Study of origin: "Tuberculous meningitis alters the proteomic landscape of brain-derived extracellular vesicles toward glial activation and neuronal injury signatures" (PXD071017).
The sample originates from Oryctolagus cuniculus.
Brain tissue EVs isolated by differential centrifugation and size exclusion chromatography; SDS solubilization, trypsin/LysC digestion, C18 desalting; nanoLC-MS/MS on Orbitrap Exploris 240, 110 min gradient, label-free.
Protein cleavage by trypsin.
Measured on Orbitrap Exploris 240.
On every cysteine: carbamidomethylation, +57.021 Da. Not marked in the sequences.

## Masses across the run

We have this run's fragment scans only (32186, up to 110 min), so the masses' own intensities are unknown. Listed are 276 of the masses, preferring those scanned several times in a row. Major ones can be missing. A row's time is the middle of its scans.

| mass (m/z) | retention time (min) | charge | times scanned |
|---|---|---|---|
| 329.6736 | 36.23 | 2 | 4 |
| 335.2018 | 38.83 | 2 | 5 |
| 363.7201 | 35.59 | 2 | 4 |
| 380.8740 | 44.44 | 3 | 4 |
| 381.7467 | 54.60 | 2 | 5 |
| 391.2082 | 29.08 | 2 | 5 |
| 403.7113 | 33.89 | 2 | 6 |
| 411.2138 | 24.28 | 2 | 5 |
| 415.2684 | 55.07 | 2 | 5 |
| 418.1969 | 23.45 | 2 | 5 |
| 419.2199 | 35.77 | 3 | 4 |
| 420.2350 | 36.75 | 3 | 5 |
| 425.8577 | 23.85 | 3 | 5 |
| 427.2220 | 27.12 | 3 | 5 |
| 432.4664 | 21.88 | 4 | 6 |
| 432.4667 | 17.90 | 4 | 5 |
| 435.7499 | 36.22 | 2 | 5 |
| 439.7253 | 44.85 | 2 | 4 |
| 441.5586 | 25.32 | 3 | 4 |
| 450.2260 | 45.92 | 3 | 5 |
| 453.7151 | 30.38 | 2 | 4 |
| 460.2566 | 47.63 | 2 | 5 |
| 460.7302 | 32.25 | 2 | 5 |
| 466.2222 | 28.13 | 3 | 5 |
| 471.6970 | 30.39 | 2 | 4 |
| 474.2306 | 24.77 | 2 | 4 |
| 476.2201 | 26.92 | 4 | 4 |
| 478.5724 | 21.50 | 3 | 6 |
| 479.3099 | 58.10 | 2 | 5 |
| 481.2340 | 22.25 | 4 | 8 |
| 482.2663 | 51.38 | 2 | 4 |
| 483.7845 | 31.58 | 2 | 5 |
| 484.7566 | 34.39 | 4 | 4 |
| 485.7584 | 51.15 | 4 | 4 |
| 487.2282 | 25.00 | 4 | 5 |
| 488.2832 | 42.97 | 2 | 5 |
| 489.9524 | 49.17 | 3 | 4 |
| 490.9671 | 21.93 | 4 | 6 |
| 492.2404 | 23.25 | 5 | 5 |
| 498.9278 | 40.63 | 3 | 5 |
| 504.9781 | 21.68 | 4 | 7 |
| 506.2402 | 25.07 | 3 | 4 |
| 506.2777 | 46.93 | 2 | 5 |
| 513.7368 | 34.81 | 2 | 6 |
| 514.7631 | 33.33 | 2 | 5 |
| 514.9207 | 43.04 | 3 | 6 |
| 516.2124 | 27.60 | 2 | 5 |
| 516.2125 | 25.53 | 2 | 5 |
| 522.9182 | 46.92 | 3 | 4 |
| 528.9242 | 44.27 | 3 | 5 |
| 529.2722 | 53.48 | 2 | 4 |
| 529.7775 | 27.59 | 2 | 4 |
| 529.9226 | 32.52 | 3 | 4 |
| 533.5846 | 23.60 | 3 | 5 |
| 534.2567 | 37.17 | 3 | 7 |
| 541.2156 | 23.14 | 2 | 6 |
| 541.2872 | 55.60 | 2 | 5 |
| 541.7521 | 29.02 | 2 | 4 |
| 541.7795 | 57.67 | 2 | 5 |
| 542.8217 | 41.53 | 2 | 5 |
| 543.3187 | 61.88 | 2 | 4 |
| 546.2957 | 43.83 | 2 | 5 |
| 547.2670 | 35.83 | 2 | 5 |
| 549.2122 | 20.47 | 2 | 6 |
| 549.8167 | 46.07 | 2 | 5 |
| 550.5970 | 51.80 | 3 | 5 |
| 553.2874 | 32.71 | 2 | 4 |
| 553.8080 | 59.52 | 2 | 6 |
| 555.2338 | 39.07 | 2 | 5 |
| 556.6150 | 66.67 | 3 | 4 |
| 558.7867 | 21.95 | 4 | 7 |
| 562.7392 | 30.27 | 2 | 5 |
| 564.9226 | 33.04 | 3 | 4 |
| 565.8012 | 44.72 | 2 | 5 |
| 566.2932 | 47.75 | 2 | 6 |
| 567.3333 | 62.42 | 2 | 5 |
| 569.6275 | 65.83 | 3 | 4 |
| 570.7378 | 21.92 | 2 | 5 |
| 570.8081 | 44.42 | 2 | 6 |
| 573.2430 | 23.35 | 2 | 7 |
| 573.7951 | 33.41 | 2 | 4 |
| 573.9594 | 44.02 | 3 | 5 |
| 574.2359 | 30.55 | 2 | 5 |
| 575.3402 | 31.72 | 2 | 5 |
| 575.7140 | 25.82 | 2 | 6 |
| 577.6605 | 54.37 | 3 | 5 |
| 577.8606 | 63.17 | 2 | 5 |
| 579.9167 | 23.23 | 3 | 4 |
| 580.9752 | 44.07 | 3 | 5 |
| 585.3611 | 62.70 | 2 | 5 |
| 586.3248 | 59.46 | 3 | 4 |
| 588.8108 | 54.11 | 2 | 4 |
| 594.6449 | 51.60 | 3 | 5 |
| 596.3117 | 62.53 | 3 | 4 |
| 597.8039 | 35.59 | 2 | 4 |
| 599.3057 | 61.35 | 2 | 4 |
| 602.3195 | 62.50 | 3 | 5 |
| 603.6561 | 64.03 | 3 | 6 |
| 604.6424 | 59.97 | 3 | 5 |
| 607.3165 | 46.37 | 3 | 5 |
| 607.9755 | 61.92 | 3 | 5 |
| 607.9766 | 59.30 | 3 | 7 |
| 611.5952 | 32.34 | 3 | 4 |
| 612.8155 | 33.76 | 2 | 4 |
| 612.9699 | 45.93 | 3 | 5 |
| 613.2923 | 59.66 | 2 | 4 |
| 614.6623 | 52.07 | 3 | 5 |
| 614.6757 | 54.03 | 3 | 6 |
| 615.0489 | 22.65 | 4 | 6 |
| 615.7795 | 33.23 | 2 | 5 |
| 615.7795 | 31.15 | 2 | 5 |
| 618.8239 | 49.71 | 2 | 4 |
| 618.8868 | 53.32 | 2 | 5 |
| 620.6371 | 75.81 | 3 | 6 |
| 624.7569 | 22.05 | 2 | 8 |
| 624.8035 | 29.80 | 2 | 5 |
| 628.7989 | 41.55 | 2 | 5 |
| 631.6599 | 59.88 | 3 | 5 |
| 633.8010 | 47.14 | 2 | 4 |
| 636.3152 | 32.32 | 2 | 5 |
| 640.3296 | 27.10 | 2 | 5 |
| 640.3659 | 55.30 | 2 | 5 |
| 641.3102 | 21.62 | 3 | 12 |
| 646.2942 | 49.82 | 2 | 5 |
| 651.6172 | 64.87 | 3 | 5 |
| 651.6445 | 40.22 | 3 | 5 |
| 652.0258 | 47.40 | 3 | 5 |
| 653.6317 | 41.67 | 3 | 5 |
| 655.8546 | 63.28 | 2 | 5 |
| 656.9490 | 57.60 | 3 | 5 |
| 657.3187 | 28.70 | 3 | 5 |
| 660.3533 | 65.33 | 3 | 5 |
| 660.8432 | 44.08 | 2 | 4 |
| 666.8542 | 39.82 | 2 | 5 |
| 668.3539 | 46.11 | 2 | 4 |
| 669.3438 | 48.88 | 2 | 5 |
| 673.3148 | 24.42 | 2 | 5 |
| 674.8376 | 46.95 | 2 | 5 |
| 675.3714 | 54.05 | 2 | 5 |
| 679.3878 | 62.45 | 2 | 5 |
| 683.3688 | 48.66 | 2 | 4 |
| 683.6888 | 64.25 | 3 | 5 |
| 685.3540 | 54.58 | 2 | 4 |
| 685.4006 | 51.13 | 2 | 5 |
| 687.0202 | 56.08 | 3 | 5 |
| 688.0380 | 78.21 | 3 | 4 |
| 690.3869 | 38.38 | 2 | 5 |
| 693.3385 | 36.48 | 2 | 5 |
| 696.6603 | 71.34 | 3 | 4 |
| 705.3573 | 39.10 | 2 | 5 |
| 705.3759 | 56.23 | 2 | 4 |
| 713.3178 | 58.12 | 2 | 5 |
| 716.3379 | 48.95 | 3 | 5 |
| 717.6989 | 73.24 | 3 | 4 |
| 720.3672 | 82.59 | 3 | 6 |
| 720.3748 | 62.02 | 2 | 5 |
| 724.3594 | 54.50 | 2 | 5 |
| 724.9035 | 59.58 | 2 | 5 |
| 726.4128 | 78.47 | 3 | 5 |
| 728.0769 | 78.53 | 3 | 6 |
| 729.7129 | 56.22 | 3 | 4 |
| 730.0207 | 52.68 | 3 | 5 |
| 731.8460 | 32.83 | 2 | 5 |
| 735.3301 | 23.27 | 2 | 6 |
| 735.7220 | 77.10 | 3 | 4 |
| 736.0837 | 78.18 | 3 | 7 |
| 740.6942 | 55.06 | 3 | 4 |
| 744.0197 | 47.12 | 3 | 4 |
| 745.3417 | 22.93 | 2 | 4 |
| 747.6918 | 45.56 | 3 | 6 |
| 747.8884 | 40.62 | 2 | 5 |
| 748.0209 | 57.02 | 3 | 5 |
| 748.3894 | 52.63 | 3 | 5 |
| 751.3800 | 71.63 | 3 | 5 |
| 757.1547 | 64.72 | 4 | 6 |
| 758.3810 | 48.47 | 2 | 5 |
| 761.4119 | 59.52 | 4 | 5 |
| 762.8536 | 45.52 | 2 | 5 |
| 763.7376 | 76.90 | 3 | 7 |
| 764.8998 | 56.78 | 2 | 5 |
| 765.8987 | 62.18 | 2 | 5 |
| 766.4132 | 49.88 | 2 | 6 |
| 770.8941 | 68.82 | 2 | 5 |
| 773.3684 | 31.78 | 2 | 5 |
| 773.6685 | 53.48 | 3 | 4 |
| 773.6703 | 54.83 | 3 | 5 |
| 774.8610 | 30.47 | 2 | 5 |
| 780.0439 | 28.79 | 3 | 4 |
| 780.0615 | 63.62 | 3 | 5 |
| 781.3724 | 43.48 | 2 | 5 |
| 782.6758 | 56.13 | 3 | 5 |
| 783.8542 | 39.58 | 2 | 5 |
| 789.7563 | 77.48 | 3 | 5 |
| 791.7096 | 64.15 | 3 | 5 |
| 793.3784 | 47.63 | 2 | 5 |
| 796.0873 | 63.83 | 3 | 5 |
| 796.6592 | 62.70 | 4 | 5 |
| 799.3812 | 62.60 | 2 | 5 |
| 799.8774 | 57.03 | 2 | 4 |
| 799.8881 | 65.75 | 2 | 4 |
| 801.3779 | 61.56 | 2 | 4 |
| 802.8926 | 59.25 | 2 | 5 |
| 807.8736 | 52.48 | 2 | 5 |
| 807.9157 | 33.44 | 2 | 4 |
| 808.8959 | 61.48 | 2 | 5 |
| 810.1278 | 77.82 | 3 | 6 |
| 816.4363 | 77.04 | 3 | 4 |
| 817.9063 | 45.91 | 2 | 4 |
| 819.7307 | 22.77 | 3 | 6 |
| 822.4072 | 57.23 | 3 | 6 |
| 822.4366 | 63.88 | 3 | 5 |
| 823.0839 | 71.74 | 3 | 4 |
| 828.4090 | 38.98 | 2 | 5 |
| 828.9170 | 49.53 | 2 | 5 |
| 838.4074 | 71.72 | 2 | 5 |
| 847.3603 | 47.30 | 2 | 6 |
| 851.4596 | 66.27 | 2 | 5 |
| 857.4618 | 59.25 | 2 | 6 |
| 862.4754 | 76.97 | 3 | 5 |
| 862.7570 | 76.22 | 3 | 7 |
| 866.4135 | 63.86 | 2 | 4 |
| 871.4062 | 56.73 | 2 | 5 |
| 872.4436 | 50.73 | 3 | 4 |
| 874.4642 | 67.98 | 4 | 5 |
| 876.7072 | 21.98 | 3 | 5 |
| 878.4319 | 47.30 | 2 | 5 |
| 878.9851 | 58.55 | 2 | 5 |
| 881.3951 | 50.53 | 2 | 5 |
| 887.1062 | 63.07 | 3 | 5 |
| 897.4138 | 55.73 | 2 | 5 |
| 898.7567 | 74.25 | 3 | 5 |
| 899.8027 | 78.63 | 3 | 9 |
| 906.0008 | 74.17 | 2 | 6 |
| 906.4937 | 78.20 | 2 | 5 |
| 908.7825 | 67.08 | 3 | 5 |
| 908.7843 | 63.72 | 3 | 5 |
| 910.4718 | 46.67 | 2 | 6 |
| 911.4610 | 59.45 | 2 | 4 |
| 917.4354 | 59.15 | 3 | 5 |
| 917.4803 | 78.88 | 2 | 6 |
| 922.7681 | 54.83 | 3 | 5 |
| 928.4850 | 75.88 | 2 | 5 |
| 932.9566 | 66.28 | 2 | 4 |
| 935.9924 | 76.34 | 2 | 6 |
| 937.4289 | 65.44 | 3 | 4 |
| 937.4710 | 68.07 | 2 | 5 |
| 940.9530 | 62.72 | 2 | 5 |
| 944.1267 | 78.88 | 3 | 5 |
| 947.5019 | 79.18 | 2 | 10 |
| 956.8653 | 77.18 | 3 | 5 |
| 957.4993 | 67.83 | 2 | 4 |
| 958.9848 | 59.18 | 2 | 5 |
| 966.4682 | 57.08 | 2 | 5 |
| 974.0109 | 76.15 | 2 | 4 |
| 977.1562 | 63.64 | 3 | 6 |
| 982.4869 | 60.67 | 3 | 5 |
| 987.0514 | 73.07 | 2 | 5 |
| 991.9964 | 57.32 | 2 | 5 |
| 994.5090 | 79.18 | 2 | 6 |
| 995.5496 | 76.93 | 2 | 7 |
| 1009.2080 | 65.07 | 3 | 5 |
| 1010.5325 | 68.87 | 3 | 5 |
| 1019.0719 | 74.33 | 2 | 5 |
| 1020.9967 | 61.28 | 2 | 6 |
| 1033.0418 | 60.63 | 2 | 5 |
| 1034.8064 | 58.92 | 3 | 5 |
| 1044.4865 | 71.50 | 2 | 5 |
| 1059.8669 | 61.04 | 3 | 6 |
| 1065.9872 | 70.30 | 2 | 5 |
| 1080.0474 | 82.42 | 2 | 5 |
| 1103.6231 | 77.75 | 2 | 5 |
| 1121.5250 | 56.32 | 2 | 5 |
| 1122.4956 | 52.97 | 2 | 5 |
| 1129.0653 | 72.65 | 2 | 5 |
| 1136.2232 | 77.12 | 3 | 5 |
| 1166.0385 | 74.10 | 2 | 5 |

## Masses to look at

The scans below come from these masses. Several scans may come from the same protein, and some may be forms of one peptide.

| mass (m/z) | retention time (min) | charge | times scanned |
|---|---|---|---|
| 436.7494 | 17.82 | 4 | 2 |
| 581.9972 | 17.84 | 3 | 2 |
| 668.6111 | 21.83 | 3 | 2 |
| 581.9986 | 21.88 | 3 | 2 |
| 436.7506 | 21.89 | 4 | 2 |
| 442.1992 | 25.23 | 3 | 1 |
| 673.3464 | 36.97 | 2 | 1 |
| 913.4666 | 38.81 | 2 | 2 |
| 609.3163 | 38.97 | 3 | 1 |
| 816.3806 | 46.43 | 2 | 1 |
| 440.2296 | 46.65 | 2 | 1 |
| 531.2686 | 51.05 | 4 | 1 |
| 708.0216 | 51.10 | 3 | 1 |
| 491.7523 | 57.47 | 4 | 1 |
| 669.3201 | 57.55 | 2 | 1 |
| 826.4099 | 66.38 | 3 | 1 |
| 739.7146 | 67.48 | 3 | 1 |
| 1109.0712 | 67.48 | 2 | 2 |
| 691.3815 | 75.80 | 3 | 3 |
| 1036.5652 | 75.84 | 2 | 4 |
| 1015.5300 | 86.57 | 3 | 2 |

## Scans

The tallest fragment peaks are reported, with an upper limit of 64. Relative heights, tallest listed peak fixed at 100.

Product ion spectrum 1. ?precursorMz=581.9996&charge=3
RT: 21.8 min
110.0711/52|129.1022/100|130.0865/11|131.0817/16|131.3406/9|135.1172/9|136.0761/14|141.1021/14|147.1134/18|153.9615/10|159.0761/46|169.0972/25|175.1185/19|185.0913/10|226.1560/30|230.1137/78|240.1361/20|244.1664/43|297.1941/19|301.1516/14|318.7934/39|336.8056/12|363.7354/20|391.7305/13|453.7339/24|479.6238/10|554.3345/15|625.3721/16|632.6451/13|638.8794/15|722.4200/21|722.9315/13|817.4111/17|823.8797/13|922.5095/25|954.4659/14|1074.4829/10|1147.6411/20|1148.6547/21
Assignment: TGAAPAKPKPAEAPAAAPK - 0.99
Protein: Dihydrolipoyllysine-residue succinyltransferase component of 2-oxoglutarate dehydrogenase complex, mitochondrial (DLST, G1T9T5)
Assigned peaks:
129.1022	y1-H2O
230.1137	b3
159.0761	b2
244.1664	y2
226.1560	y2-H2O
922.5095	y10
722.4200	y15^2+
240.1361	int(AAP)
1147.6411	y12
297.1941	y3-H2O
147.1134	y1
625.3721	y7
131.0817	a2
554.3345	y6
301.1516	b4
130.0865	y1-NH3

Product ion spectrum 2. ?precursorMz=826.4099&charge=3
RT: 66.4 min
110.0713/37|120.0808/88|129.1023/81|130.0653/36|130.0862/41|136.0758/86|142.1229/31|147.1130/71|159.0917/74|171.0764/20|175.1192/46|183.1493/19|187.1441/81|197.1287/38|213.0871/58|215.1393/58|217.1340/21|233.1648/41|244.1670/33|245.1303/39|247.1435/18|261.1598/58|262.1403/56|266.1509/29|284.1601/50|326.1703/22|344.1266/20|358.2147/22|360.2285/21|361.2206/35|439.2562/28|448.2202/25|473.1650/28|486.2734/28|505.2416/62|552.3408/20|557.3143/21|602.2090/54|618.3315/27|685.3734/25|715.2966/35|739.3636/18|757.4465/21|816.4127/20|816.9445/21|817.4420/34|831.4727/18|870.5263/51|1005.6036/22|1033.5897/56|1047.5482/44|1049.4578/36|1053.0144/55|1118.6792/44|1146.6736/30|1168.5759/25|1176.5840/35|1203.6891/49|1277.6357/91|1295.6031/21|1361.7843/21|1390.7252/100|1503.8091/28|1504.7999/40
Assignment: ITSAPDMEEILTESENKLDSVR - 0.90
Protein: Translin-associated protein X (TSNAX, U3KPA0)
Assigned peaks:
1390.7252	y12
1277.6357	y11
187.1441	a2
215.1393	b2
1053.0144	y18^2+
284.1601	b3-H2O
175.1192	y1
1047.5482	y9
197.1287	b2-H2O
715.2966	int(PDMEEI)
1176.5840	y10
361.2206	y3
1503.8091	y13
344.1266	int(PDM)
831.4727	y7
Looks chimeric with: RPFGVSLLYIGWDK (2+, m/z 825.95): y1 147.1130, y2 262.1403, y3 448.2202, y4 505.2416, y5 618.3315, b8 870.5263, b9 1033.5897, b10 1146.6736, b11 1203.6891, b13 1504.7999

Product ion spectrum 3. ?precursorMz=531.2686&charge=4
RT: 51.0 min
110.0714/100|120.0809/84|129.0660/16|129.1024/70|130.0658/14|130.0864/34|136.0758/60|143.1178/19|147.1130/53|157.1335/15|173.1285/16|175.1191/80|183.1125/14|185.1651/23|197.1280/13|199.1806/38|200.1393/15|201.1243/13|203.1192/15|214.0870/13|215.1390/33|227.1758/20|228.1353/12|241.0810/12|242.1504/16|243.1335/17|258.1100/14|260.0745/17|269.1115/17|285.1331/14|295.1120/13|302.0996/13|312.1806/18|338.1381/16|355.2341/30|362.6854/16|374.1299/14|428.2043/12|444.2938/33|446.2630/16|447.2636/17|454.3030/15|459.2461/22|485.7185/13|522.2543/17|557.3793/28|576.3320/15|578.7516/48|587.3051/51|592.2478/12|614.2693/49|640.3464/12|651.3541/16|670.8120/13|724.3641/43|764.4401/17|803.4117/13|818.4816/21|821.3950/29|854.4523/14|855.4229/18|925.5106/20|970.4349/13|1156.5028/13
Assignment: ILQVAQELAGEDMHQFHR - 0.99
Protein: Translin-associated protein X (TSNAX, U3KPA0)
Assigned peaks:
110.0714	H immonium
120.0809	F immonium
175.1191	y1
587.3051	y4
614.2693	y10^2+
578.7516	y9^2+
724.3641	y5
199.1806	a2
215.1390	int(EL-CO)
355.2341	b3
459.2461	y3
227.1758	b2
312.1806	y2
243.1335	int(EL)
362.6854	y5^2+
129.0660	int(AG)
242.1504	int(LQ)
200.1393	int(QV-CO)
454.3030	b4
285.1331	int(FH)
258.1100	int(QE)
670.8120	y11^2+
970.4349	y7
485.7185	y7^2+
1156.5028	y9
302.0996	int(GED)
228.1353	int(QV)
428.2043	y6^2+

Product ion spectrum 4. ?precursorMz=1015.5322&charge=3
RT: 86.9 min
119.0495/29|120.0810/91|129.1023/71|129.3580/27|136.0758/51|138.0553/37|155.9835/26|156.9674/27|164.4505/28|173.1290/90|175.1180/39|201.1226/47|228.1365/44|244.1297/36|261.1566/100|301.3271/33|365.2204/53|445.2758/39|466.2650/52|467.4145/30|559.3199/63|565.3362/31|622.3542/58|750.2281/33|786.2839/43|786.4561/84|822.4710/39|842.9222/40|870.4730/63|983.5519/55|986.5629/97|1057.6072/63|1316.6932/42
Assignment: unassigned

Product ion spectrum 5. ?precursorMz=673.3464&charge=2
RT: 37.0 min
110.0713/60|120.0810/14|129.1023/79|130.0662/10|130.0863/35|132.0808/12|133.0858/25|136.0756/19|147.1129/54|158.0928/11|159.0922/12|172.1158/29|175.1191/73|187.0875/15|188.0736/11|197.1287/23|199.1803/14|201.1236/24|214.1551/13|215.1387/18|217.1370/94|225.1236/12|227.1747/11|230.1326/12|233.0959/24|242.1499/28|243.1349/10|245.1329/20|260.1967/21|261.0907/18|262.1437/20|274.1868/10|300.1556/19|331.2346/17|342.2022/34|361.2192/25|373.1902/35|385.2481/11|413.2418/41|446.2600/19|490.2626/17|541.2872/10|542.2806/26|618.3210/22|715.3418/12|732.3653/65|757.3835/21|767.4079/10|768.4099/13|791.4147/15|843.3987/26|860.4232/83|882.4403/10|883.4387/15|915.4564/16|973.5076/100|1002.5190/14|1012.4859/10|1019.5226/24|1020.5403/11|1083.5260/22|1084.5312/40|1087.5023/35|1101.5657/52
Assignment: MLQLQNQESVR - 0.99
Protein: SRC kinase signaling inhibitor 1 (SRCIN1, A0A5F9DRF9)
Assigned peaks:
973.5076	y8
217.1370	a2
860.4232	y7
175.1191	y1
732.3653	y6
1101.5657	y9
1084.5312	y9-NH3
373.1902	b3
242.1499	int(LQ)
542.2806	y9-H2O^2+
843.3987	y7-NH3
361.2192	y3
618.3210	y5
245.1329	b2
490.2626	y4
214.1551	int(LQ-CO)
715.3418	y6-NH3
158.0928	y1-NH3
274.1868	y2

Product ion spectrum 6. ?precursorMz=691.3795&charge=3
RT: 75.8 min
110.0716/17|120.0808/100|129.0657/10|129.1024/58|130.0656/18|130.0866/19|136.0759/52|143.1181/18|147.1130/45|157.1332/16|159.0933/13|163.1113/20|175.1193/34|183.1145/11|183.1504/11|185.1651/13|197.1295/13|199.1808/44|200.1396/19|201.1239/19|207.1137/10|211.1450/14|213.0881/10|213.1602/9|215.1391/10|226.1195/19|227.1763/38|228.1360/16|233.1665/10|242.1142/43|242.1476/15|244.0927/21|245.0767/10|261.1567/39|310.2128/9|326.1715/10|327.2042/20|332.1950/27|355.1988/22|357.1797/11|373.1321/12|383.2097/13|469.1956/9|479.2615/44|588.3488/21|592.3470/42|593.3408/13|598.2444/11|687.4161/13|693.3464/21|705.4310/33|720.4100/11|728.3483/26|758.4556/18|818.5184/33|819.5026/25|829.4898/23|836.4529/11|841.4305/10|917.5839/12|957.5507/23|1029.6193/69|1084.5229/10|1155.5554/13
Assignment: ILQEDELQDAVLLLFANK - 0.99
Protein: a variant or close relative of ARF GTPase 3 (ARF3, A0A5F9CNB2)
Assigned peaks:
120.0808	F immonium
129.1024	y1-H2O
147.1130	y1
199.1808	a2
479.2615	y4
592.3470	y5
261.1567	y2
227.1763	b2
818.5184	y7
705.4310	y6
332.1950	y3
728.3483	b6
130.0866	y1-NH3
1155.5554	b10
917.5839	y8
357.1797	int(LQD)
1084.5229	b9
841.4305	b7

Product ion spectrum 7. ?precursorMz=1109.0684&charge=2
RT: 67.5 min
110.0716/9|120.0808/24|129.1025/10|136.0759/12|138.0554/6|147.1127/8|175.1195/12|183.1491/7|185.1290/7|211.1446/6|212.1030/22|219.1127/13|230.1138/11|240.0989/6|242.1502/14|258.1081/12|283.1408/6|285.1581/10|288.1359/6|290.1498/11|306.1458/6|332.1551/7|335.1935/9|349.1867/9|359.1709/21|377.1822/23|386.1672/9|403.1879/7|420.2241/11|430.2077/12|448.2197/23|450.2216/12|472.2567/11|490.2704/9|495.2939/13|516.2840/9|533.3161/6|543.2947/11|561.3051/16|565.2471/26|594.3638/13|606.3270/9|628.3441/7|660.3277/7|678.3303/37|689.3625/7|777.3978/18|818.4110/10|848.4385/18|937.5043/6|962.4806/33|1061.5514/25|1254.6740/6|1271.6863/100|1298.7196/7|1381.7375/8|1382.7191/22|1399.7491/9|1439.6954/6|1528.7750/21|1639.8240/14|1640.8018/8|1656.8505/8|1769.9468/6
Assignment: ASAFALQEQPIVNAVIDDSTK - 0.99
Protein: Dihydrolipoyllysine-residue succinyltransferase component of 2-oxoglutarate dehydrogenase complex, mitochondrial (DLST, G1T9T5)
Assigned peaks:
1271.6863	y12
678.3303	y6
962.4806	y9
565.2471	y5
1061.5514	y10
120.0808	F immonium
448.2197	b5
377.1822	b4
1382.7191	y13-NH3
212.1030	b3-H2O
359.1709	b4-H2O
1528.7750	y14
848.4385	y8
777.3978	y7
561.3051	b6
1639.8240	y15-NH3
242.1502	int(LQ)
219.1127	int(AF)
495.2939	int(PIVNA)
594.3638	int(PIVNAV)
430.2077	b5-H2O
450.2216	y4
258.1081	int(QE)
290.1498	int(AFA)
543.2947	b6-H2O
230.1138	b3
420.2241	a5
129.1025	y1-H2O
818.4110	b8
285.1581	int(VNA)
349.1867	a4
1399.7491	y13
335.1935	y3
386.1672	int(QEQ)
1656.8505	y15
147.1127	y1
1381.7375	y13-H2O
689.3625	b7
183.1491	int(PI-CO)
660.3277	y6-H2O
185.1290	int(AL)
211.1446	int(PI)
306.1458	int(SAF)
1769.9468	y16
1254.6740	y12-NH3
288.1359	int(SAF-H2O)
240.0989	int(QE-H2O)

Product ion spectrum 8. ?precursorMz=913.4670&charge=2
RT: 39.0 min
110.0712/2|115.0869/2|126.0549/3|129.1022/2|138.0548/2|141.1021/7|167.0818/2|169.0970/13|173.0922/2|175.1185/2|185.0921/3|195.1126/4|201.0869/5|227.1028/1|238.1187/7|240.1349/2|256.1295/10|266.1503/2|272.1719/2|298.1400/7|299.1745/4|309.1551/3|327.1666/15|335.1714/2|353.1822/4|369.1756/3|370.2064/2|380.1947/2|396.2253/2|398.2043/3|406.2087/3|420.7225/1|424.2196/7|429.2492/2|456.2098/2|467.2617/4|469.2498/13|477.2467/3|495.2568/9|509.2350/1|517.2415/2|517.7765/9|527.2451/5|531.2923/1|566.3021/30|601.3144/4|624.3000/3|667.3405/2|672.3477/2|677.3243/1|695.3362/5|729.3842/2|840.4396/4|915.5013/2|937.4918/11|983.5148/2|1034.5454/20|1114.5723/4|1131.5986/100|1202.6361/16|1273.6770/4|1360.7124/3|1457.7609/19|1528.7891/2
Assignment: AEPAPSAAPPPPAAPMPTR - 0.99
Protein: Dihydrolipoyllysine-residue succinyltransferase component of 2-oxoglutarate dehydrogenase complex, mitochondrial (DLST, G1T9T5)
Assigned peaks:
1131.5986	y11
566.3021	y11^2+
1034.5454	y10
1457.7609	y15
1202.6361	y12
327.1666	int(APSA)
469.2498	y9^2+
169.0970	int(PA)
937.4918	y9
256.1295	int(APS)
495.2568	int(PAPSAA)
517.7765	y10^2+
424.2196	int(PAPSA)
298.1400	b3
238.1187	int(APS-H2O)
141.1021	int(PA-CO)
695.3362	b8
201.0869	b2
601.3144	y5
840.4396	y8
1273.6770	y13
1114.5723	y11-NH3
353.1822	int(PAPS)
195.1126	int(PP)
1360.7124	y14
624.3000	b7
369.1756	b4
185.0921	int(PS)
173.0922	a2
175.1185	y1
672.3477	y6
240.1349	int(AAP)
1528.7891	y16
266.1503	int(PAP)
667.3405	a8
167.0818	int(PS-H2O)
729.3842	y15^2+
227.1028	int(EP)
531.2923	int(PPPPAA)
677.3243	b8-H2O

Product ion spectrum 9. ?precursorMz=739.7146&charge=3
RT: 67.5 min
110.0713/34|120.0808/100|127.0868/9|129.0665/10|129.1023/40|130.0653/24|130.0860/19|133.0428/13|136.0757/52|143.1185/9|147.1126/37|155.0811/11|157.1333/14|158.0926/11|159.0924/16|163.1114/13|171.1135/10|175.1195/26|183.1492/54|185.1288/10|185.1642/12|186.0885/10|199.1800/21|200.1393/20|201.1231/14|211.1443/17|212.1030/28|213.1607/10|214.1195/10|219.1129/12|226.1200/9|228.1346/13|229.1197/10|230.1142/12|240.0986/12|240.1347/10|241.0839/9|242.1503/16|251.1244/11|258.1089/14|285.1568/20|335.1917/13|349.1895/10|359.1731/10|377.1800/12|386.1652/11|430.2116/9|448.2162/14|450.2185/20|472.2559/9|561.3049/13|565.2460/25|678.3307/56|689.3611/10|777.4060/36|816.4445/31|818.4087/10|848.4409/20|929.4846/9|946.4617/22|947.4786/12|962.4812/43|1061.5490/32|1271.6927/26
Same neutral mass as scan 7, at another charge and at about the same time. The peaks in common include scan 7's y4, y5, y6, y7, y8, y9, y10 and y12.
Assignment: ASAFALQEQPIVNAVIDDSTK - 0.99
Protein: Dihydrolipoyllysine-residue succinyltransferase component of 2-oxoglutarate dehydrogenase complex, mitochondrial (DLST, G1T9T5)
Assigned peaks:
120.0808	F immonium
678.3307	y6
183.1492	int(PI-CO)
962.4812	y9
129.1023	y1-H2O
147.1126	y1
777.4060	y7
1061.5490	y10
212.1030	b3-H2O
1271.6927	y12
565.2460	y5
946.4617	b9
285.1568	int(VNA)
848.4409	y8
450.2185	y4
130.0860	y1-NH3
211.1443	int(PI)
159.0924	y3-H2O^2+
242.1503	int(LQ)
157.1333	int(AL-CO)
201.1231	int(ID-CO)
448.2162	b5
258.1089	int(QE)
561.3049	b6
335.1917	y3
185.1642	int(IV-CO)
230.1142	b3
219.1129	int(AF)
240.0986	int(QE-H2O)
377.1800	b4
158.0926	int(NA-CO)
386.1652	int(QEQ)
185.1288	int(AL)
186.0885	int(NA)
171.1135	int(AV)
818.4087	b8
349.1895	a4
229.1197	int(ID)
214.1195	int(VN)
359.1731	b4-H2O
689.3611	b7
213.1607	int(IV)
226.1200	int(QP)
143.1185	int(AV-CO)
430.2116	b5-H2O

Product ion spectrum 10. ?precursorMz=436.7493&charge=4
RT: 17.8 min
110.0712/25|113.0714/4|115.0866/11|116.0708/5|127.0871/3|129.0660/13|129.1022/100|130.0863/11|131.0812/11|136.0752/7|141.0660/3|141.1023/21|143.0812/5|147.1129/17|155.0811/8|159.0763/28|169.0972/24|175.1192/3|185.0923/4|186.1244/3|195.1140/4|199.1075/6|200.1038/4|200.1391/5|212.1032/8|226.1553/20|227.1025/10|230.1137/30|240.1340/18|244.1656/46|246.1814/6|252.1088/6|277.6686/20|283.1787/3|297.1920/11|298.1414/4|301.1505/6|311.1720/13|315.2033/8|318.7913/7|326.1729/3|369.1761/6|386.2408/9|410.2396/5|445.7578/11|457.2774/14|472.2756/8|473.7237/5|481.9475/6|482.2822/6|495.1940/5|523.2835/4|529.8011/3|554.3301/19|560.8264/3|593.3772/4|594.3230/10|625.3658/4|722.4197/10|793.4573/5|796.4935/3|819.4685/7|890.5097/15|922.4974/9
The same neutral mass as scan 1, in a different charge state, but 4 min earlier. Shared peaks include that scan's b3, b4, y1, y2, y6, y7, y10 and y15^2+.
Assignment: TGAAPAKPKPAEAPAAAPK - 0.99
Protein: Dihydrolipoyllysine-residue succinyltransferase component of 2-oxoglutarate dehydrogenase complex, mitochondrial (DLST, G1T9T5)
Assigned peaks:
129.1022	y1-H2O
244.1656	y2
230.1137	b3
159.0763	b2
226.1553	y2-H2O
277.6686	y6^2+
554.3301	y6
240.1340	int(AAP)
147.1129	y1
457.2774	y5
311.1720	int(AAPA)
297.1920	y3-H2O
130.0863	y1-NH3
131.0812	a2
722.4197	y15^2+
594.3230	int(PKPAEA)
386.2408	y4
922.4974	y10
315.2033	y3
212.1032	b3-H2O
369.1761	int(PAEA)
482.2822	y15^3+ isotope
301.1505	b4
481.9475	y15^3+
793.4573	y17^2+
200.1038	int(GAA)
298.1414	int(PAE)
625.3658	y7
141.0660	b2-H2O

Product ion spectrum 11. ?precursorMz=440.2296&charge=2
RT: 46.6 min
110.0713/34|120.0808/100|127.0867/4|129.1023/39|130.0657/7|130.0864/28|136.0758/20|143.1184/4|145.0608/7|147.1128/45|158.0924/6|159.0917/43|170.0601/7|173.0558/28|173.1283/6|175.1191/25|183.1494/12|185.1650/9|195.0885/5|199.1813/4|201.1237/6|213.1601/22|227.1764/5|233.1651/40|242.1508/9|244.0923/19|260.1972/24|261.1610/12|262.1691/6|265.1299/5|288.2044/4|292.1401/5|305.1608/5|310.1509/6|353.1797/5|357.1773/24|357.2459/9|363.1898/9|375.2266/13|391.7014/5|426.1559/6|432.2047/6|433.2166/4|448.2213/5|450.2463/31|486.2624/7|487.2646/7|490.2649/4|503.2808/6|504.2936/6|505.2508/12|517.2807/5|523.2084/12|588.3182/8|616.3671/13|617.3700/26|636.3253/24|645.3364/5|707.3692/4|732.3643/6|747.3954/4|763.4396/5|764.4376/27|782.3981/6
Assignment: FLDEDLK - 0.75
Protein: RING-type E3 ubiquitin transferase (RC3H1, G1SMU3), if the peptide is right
Assigned peaks:
120.0808	F immonium
147.1128	y1
233.1651	a2
129.1023	y1-H2O
130.0864	y1-NH3
260.1972	y2
375.2266	y3
261.1610	b2
486.2624	y4-H2O
310.1509	y5^2+

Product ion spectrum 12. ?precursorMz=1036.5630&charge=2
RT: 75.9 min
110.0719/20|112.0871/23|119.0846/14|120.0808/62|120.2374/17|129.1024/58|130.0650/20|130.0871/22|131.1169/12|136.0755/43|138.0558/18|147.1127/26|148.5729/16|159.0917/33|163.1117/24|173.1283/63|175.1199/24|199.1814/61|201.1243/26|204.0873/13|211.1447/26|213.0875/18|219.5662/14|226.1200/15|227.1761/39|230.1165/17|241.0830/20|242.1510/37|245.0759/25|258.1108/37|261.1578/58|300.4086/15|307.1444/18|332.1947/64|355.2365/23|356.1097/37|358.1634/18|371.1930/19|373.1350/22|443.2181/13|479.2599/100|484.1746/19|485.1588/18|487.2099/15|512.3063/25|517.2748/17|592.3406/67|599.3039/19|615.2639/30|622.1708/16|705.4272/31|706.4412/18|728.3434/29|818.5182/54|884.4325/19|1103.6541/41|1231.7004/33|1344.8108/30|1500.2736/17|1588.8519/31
The same neutral mass as scan 6, at another charge and at about the same time. Recurring here: scan 6's b6, y1, y2, y3, y4, y5, y6 and y7.
Assignment: ILQEDELQDAVLLLFANK - 0.99
Protein: a variant or close relative of ARF GTPase 3 (ARF3, A0A5F9CNB2)
Assigned peaks:
479.2599	y4
592.3406	y5
332.1947	y3
120.0808	F immonium
199.1814	a2
261.1578	y2
129.1024	y1-H2O
818.5182	y7
1103.6541	y10
227.1761	b2
258.1108	int(QE)
242.1510	int(LQ)
1231.7004	y11
1588.8519	y14
705.4272	y6
1344.8108	y12
728.3434	b6
147.1127	y1
245.0759	int(ED)
355.2365	b3
130.0871	y1-NH3
373.1350	int(QED)
599.3039	b5
371.1930	int(LQE)
358.1634	int(DEL)

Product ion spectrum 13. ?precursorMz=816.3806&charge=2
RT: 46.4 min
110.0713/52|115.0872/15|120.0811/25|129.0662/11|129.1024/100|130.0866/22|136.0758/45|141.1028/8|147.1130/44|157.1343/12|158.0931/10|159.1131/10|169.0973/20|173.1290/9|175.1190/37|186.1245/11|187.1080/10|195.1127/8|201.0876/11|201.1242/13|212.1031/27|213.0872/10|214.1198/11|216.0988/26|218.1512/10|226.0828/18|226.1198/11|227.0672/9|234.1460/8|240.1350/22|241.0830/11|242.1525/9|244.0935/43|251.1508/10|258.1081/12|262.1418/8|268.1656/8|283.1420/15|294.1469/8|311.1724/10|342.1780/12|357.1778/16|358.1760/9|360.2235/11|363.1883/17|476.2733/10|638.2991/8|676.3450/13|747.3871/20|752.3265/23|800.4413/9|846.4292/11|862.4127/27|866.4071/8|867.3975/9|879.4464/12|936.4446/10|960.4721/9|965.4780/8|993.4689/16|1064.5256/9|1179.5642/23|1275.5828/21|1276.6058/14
Assignment: QDLPNAMN(deam)AAEITDK - 0.99
Protein: ARF GTPase 3 (ARF3, A0A5F9CNB2)
Assigned peaks:
129.1024	y1-H2O
147.1130	y1
244.0935	b2
862.4127	y8
216.0988	a2
130.0866	y1-NH3
1275.5828	y12
747.3871	y7
226.0828	b2-H2O
363.1883	y3
993.4689	y9
357.1778	b3
283.1420	int(PNA)
676.3450	y6
258.1081	int(N(deam)AA)
476.2733	y4
227.0672	b2-NH3
638.2991	y12^2+
262.1418	y2

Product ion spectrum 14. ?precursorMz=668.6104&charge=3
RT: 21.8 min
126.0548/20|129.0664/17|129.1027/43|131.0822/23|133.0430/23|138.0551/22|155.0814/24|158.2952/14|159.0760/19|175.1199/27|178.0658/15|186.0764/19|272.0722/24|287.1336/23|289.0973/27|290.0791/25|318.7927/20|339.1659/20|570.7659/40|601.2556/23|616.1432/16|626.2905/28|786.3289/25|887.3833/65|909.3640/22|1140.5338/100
Assignment: TGQCECQPGVTGQHCER - 0.90
Protein: Laminin subunit gamma-1 (LAMC1, G1T4M1)
Assigned peaks:
1140.5338	y10
887.3833	y7
570.7659	y10^2+
626.2905	y11-NH3^2+
175.1199	y1
289.0973	int(QC)
786.3289	y6
290.0791	int(CE)
272.0722	int(CE-H2O)
155.0814	int(PG)
131.0822	a2
601.2556	y4
287.1336	b3
133.0430	C(cam) immonium
159.0760	b2

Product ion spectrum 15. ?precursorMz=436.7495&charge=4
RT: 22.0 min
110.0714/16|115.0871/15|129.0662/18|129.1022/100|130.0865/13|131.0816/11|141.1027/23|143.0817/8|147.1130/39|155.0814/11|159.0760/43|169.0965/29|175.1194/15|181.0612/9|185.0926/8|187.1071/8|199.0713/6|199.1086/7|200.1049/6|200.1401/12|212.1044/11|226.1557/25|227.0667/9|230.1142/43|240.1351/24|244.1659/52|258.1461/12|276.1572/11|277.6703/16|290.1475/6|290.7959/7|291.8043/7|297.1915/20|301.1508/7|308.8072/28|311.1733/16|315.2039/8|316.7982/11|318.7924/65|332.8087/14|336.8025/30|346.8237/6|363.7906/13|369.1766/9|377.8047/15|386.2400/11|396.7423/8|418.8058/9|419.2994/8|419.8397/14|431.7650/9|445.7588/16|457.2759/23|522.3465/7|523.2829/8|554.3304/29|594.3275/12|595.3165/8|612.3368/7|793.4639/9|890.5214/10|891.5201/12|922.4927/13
Same precursor as scan 10, but 4 min later. Recurring here: that scan's y2, y3, y4, y5, y6, y6^2+, y10 and y17^2+.
Assignment: TGAAPAKPKPAEAPAAAPK - 0.99
Protein: Dihydrolipoyllysine-residue succinyltransferase component of 2-oxoglutarate dehydrogenase complex, mitochondrial (DLST, G1T9T5)
Assigned peaks:
129.1022	y1-H2O
244.1659	y2
230.1142	b3
159.0760	b2
147.1130	y1
554.3304	y6
226.1557	y2-H2O
240.1351	int(AAP)
457.2759	y5
297.1915	y3-H2O
311.1733	int(AAPA)
277.6703	y6^2+
130.0865	y1-NH3
922.4927	y10
594.3275	int(PKPAEA)
212.1044	b3-H2O
386.2400	y4
131.0816	a2
369.1766	int(PAEA)
793.4639	y17^2+
315.2039	y3
301.1508	b4
200.1049	int(GAA)

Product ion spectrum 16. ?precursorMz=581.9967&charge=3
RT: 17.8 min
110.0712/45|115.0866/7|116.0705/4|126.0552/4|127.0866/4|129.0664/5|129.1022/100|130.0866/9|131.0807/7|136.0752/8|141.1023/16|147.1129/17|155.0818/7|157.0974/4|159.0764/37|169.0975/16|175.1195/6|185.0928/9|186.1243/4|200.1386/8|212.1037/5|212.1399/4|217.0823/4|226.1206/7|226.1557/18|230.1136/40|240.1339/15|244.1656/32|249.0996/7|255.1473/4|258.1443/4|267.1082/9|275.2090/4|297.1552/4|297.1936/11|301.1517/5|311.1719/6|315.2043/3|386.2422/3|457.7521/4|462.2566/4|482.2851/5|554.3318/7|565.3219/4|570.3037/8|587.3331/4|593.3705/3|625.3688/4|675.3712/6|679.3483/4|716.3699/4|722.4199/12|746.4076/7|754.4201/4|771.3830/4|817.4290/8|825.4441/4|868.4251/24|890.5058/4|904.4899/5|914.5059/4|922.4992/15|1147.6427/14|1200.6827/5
The same neutral mass as scan 10, at another charge and at about the same time. Recurring here: scan 10's y1, y2, y3, y4, y6, y7, y10 and y15^2+.
Assignment: TGAAPAKPKPAEAPAAAPK - 0.99
Protein: Dihydrolipoyllysine-residue succinyltransferase component of 2-oxoglutarate dehydrogenase complex, mitochondrial (DLST, G1T9T5)
Assigned peaks:
129.1022	y1-H2O
230.1136	b3
159.0764	b2
244.1656	y2
226.1557	y2-H2O
147.1129	y1
240.1339	int(AAP)
922.4992	y10
1147.6427	y12
722.4199	y15^2+
297.1936	y3-H2O
130.0866	y1-NH3
554.3318	y6
131.0807	a2
311.1719	int(AAPA)
212.1037	b3-H2O
904.4899	y10-H2O
301.1517	b4
297.1552	int(GAAP)
825.4441	y9
754.4201	y8
565.3219	y12-H2O^2+
625.3688	y7
386.2422	y4
315.2043	y3

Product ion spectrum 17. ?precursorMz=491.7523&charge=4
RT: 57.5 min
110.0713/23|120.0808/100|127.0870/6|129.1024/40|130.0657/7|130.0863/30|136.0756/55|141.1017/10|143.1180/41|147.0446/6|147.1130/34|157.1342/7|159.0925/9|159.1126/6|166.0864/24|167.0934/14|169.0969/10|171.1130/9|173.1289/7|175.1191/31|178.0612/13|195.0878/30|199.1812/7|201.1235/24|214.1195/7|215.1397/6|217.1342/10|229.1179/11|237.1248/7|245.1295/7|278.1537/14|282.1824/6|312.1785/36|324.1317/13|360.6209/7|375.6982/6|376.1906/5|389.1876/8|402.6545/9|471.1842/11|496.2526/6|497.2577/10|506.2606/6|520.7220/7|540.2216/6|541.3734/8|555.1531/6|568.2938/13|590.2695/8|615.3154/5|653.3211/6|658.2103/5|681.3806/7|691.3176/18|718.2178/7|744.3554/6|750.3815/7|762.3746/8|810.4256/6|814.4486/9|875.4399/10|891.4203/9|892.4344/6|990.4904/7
Assignment: VEVRPMMFVALTYDHR - 0.90
Protein: Dihydrolipoyllysine-residue succinyltransferase component of 2-oxoglutarate dehydrogenase complex, mitochondrial (DLST, G1T9T5)
Assigned peaks:
120.0808	F immonium
136.0756	Y immonium
312.1785	y2
175.1191	y1
201.1235	a2
110.0713	H immonium
691.3176	y5
229.1179	b2
875.4399	y7
590.2695	y4
990.4904	b8

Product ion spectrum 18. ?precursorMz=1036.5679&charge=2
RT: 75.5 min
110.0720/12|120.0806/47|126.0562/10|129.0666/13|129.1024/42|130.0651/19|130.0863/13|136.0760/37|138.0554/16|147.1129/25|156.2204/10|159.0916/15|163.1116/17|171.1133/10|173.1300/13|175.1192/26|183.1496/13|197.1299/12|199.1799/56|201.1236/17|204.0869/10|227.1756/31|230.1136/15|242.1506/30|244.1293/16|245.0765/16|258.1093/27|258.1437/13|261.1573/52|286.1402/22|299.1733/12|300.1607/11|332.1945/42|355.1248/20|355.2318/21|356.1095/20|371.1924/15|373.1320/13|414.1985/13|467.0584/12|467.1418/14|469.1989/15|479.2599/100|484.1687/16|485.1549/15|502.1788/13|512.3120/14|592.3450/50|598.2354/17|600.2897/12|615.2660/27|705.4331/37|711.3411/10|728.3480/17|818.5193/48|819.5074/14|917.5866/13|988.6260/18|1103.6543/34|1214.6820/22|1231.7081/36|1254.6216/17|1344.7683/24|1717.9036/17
Same neutral mass as scan 6, in a different charge state and at about the same time. Shared peaks include scan 6's y1, y2, y3, y4, y5, y6, y7 and y8.
Assignment: ILQEDELQDAVLLLFANK - 0.99
Protein: a variant or close relative of ARF GTPase 3 (ARF3, A0A5F9CNB2)
Assigned peaks:
479.2599	y4
199.1799	a2
261.1573	y2
592.3450	y5
818.5193	y7
120.0806	F immonium
129.1024	y1-H2O
332.1945	y3
705.4331	y6
1231.7081	y11
1103.6543	y10
227.1756	b2
242.1506	int(LQ)
258.1093	int(QE)
147.1129	y1
286.1402	int(DAV)
1214.6820	y11-NH3
355.2318	b3
988.6260	y9
728.3480	b6
1254.6216	b11
1717.9036	y15
244.1293	y2-NH3
245.0765	int(ED)
230.1136	int(QE-CO)
371.1924	int(LQE)
502.1788	int(QEDE)
414.1985	int(QDAV)
130.0863	y1-NH3
917.5866	y8
171.1133	int(AV)

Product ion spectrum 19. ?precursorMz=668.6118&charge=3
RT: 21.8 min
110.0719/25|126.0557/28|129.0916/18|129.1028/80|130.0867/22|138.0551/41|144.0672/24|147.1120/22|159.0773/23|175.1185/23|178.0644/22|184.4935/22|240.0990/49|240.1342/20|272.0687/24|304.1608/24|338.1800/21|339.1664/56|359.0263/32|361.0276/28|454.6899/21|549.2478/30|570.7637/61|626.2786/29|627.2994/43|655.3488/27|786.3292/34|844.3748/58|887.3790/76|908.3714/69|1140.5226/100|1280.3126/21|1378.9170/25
The same precursor as scan 14 and at about the same time. Shared peaks include scan 14's b2, y1, y6, y7, y10 and y10^2+.
Assignment: TGQCECQPGVTGQHCER - 0.90
Protein: Laminin subunit gamma-1 (LAMC1, G1T4M1)
Assigned peaks:
1140.5226	y10
887.3790	y7
570.7637	y10^2+
786.3292	y6
626.2786	y11-NH3^2+
110.0719	H immonium
304.1608	y2
175.1185	y1
159.0773	b2

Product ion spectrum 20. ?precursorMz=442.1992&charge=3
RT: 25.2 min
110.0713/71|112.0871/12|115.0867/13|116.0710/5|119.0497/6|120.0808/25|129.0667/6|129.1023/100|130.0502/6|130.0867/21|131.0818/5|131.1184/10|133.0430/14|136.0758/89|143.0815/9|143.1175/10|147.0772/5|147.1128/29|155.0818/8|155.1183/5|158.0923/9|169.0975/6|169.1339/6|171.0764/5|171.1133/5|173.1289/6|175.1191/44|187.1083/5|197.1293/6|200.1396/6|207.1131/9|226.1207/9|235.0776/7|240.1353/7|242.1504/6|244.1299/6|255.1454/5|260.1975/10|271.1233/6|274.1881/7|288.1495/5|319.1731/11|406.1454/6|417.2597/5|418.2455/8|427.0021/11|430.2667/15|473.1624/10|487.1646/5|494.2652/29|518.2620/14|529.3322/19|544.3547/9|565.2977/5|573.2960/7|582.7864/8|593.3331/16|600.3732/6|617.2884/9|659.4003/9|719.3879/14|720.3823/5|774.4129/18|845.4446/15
Assignment: CECRPGFVGSR - 0.99
Protein: Laminin subunit gamma-1 (LAMC1, G1T4M1)
Assigned peaks:
175.1191	y1
120.0808	F immonium
518.2620	y9^2+
719.3879	y7
133.0430	a1
112.0871	R-NH3 immonium
319.1731	y3
158.0923	y1-NH3
418.2455	y4
582.7864	y10^2+

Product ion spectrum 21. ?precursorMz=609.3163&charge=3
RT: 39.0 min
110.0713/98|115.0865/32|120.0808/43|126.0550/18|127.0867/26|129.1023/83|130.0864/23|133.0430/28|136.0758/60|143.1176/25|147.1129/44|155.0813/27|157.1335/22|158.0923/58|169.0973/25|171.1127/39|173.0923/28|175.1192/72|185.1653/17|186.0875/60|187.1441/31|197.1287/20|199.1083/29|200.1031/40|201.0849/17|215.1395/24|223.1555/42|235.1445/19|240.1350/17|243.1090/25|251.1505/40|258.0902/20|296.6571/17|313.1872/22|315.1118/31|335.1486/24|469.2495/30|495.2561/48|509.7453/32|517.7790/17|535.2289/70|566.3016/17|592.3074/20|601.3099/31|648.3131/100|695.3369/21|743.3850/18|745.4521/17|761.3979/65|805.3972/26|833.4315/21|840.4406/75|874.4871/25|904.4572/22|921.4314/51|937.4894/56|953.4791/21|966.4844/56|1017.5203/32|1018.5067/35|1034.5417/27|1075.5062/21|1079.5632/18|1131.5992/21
Same neutral mass as scan 8, in a different charge state and at about the same time. Recurring here: scan 8's y5, y8, y9, y9^2+, y10, y10^2+, y11 and y11^2+.
Assignment: AEPAPSAAPPPPAAPMPTR - 0.90
Protein: Dihydrolipoyllysine-residue succinyltransferase component of 2-oxoglutarate dehydrogenase complex, mitochondrial (DLST, G1T9T5)
Assigned peaks:
840.4406	y8
175.1192	y1
158.0923	y1-NH3
937.4894	y9
495.2561	int(PAPSAA)
1017.5203	y10-NH3
601.3099	y5
469.2495	y9^2+
173.0923	a2
1034.5417	y10
1131.5992	y11
695.3369	b8
743.3850	y7
566.3016	y11^2+
240.1350	int(AAP)
517.7790	y10^2+
201.0849	b2
Looks chimeric with: AAGPCLLAECR (2+, m/z 609.29): b3 200.1031, y2 335.1486, y4 535.2289, y5 648.3131, y6 761.3979, y7 921.4314, y9 1075.5062

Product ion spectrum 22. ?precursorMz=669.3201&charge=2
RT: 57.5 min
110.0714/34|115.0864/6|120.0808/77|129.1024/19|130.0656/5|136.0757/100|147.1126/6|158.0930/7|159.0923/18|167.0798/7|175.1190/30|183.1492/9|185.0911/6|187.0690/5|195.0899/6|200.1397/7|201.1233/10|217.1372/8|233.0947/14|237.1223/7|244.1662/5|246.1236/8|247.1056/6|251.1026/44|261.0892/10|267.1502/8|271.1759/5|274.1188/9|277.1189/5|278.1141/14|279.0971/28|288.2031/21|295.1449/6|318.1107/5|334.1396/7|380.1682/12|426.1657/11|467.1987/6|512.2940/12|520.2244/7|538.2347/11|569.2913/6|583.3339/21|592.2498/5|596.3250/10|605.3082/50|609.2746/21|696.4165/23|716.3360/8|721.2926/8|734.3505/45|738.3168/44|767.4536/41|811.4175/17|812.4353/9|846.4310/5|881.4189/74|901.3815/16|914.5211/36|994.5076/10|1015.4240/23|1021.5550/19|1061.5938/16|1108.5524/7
Assignment: unidentified

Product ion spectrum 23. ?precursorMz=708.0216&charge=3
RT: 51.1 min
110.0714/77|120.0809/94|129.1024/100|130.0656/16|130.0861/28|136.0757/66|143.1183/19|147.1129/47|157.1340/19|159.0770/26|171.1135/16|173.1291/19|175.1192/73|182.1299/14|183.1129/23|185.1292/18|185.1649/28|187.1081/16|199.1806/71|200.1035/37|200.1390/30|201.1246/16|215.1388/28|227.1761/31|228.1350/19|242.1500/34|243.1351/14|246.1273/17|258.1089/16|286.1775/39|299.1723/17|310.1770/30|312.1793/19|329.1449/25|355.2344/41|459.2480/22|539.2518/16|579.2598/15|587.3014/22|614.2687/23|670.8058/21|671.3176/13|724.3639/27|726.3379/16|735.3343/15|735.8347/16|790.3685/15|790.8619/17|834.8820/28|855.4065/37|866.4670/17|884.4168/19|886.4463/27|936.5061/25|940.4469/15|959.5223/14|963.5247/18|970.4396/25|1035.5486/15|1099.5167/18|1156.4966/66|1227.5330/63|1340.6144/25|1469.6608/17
Same neutral mass as scan 3, at another charge and at about the same time. Shared peaks include scan 3's y1, y2, y3, y4, y5, y7, y9 and y10^2+.
Assignment: ILQVAQELAGEDMHQFHR - 0.99
Protein: Translin-associated protein X (TSNAX, U3KPA0)
Assigned peaks:
120.0809	F immonium
110.0714	H immonium
175.1192	y1
199.1806	a2
1156.4966	y9
1227.5330	y10
355.2344	b3
855.4065	y6
200.1035	int(AQ)
242.1500	int(LQ)
227.1761	b2
200.1390	int(QV-CO)
834.8820	y14^2+
215.1388	int(EL-CO)
724.3639	y5
970.4396	y7
329.1449	int(AQE)
1340.6144	y11
614.2687	y10^2+
459.2480	y3
587.3014	y4
228.1350	int(QV)
884.4168	y15^2+
312.1793	y2
143.1183	int(VA-CO)
157.1340	int(LA-CO)
185.1292	int(LA)
1469.6608	y12
299.1723	int(QVA)
735.8347	y12^2+ isotope
171.1135	int(VA)
258.1089	int(QE)
735.3343	y12^2+
243.1351	int(EL)

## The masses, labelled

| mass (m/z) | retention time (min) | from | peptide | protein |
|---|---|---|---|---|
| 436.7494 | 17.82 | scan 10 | TGAAPAKPKPAEAPAAAPK | DLST |
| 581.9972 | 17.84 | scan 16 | TGAAPAKPKPAEAPAAAPK | DLST |
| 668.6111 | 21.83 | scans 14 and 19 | TGQCECQPGVTGQHCER | LAMC1 |
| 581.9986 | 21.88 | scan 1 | TGAAPAKPKPAEAPAAAPK | DLST |
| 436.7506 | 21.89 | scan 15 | TGAAPAKPKPAEAPAAAPK | DLST |
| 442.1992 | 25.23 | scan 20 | CECRPGFVGSR | LAMC1 |
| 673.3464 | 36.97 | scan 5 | MLQLQNQESVR | SRCIN1 |
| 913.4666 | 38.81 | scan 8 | AEPAPSAAPPPPAAPMPTR | DLST |
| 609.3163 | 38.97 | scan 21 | AEPAPSAAPPPPAAPMPTR | DLST |
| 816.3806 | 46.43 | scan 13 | QDLPNAMN(deam)AAEITDK | ARF3 |
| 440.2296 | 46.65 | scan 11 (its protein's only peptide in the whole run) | FLDEDLK (uncertain) | RC3H1, if the peptide is right (rests on one peptide) |
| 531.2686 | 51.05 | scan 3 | ILQVAQELAGEDMHQFHR | TSNAX |
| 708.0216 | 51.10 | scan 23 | ILQVAQELAGEDMHQFHR | TSNAX |
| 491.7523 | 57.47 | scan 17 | VEVRPMMFVALTYDHR | DLST |
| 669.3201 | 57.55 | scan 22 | unknown | - |
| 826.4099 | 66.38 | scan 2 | ITSAPDMEEILTESENKLDSVR | TSNAX |
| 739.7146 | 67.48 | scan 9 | ASAFALQEQPIVNAVIDDSTK | DLST |
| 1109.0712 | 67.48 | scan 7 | ASAFALQEQPIVNAVIDDSTK | DLST |
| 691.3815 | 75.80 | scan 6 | ILQEDELQDAVLLLFANK | a variant or close relative of ARF3 |
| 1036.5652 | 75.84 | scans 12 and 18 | ILQEDELQDAVLLLFANK | a variant or close relative of ARF3 |
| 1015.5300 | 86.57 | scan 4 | unknown | - |

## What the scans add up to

- Scans 1, 7, 8, 9, 10, 15, 16, 17 and 21: 4 peptides of Dihydrolipoyllysine-residue succinyltransferase component of 2-oxoglutarate dehydrogenase complex, mitochondrial (DLST, G1T9T5). These scans cover residues 223-260, 360-380 and 483-498 of its 526 residues.
- Scans 2, 3 and 23: 2 peptides of Translin-associated protein X (TSNAX, U3KPA0). These scans cover residues 77-98 and 101-118 of its 290 residues.
- Scans 6, 12, 13 and 18: 2 peptides of ARF GTPase 3 (ARF3, A0A5F9CNB2) or of its close relatives.
- Scans 14, 19 and 20: 2 peptides of Laminin subunit gamma-1 (LAMC1, G1T4M1). These scans cover residues 350-366 and 400-410 of its 998 residues.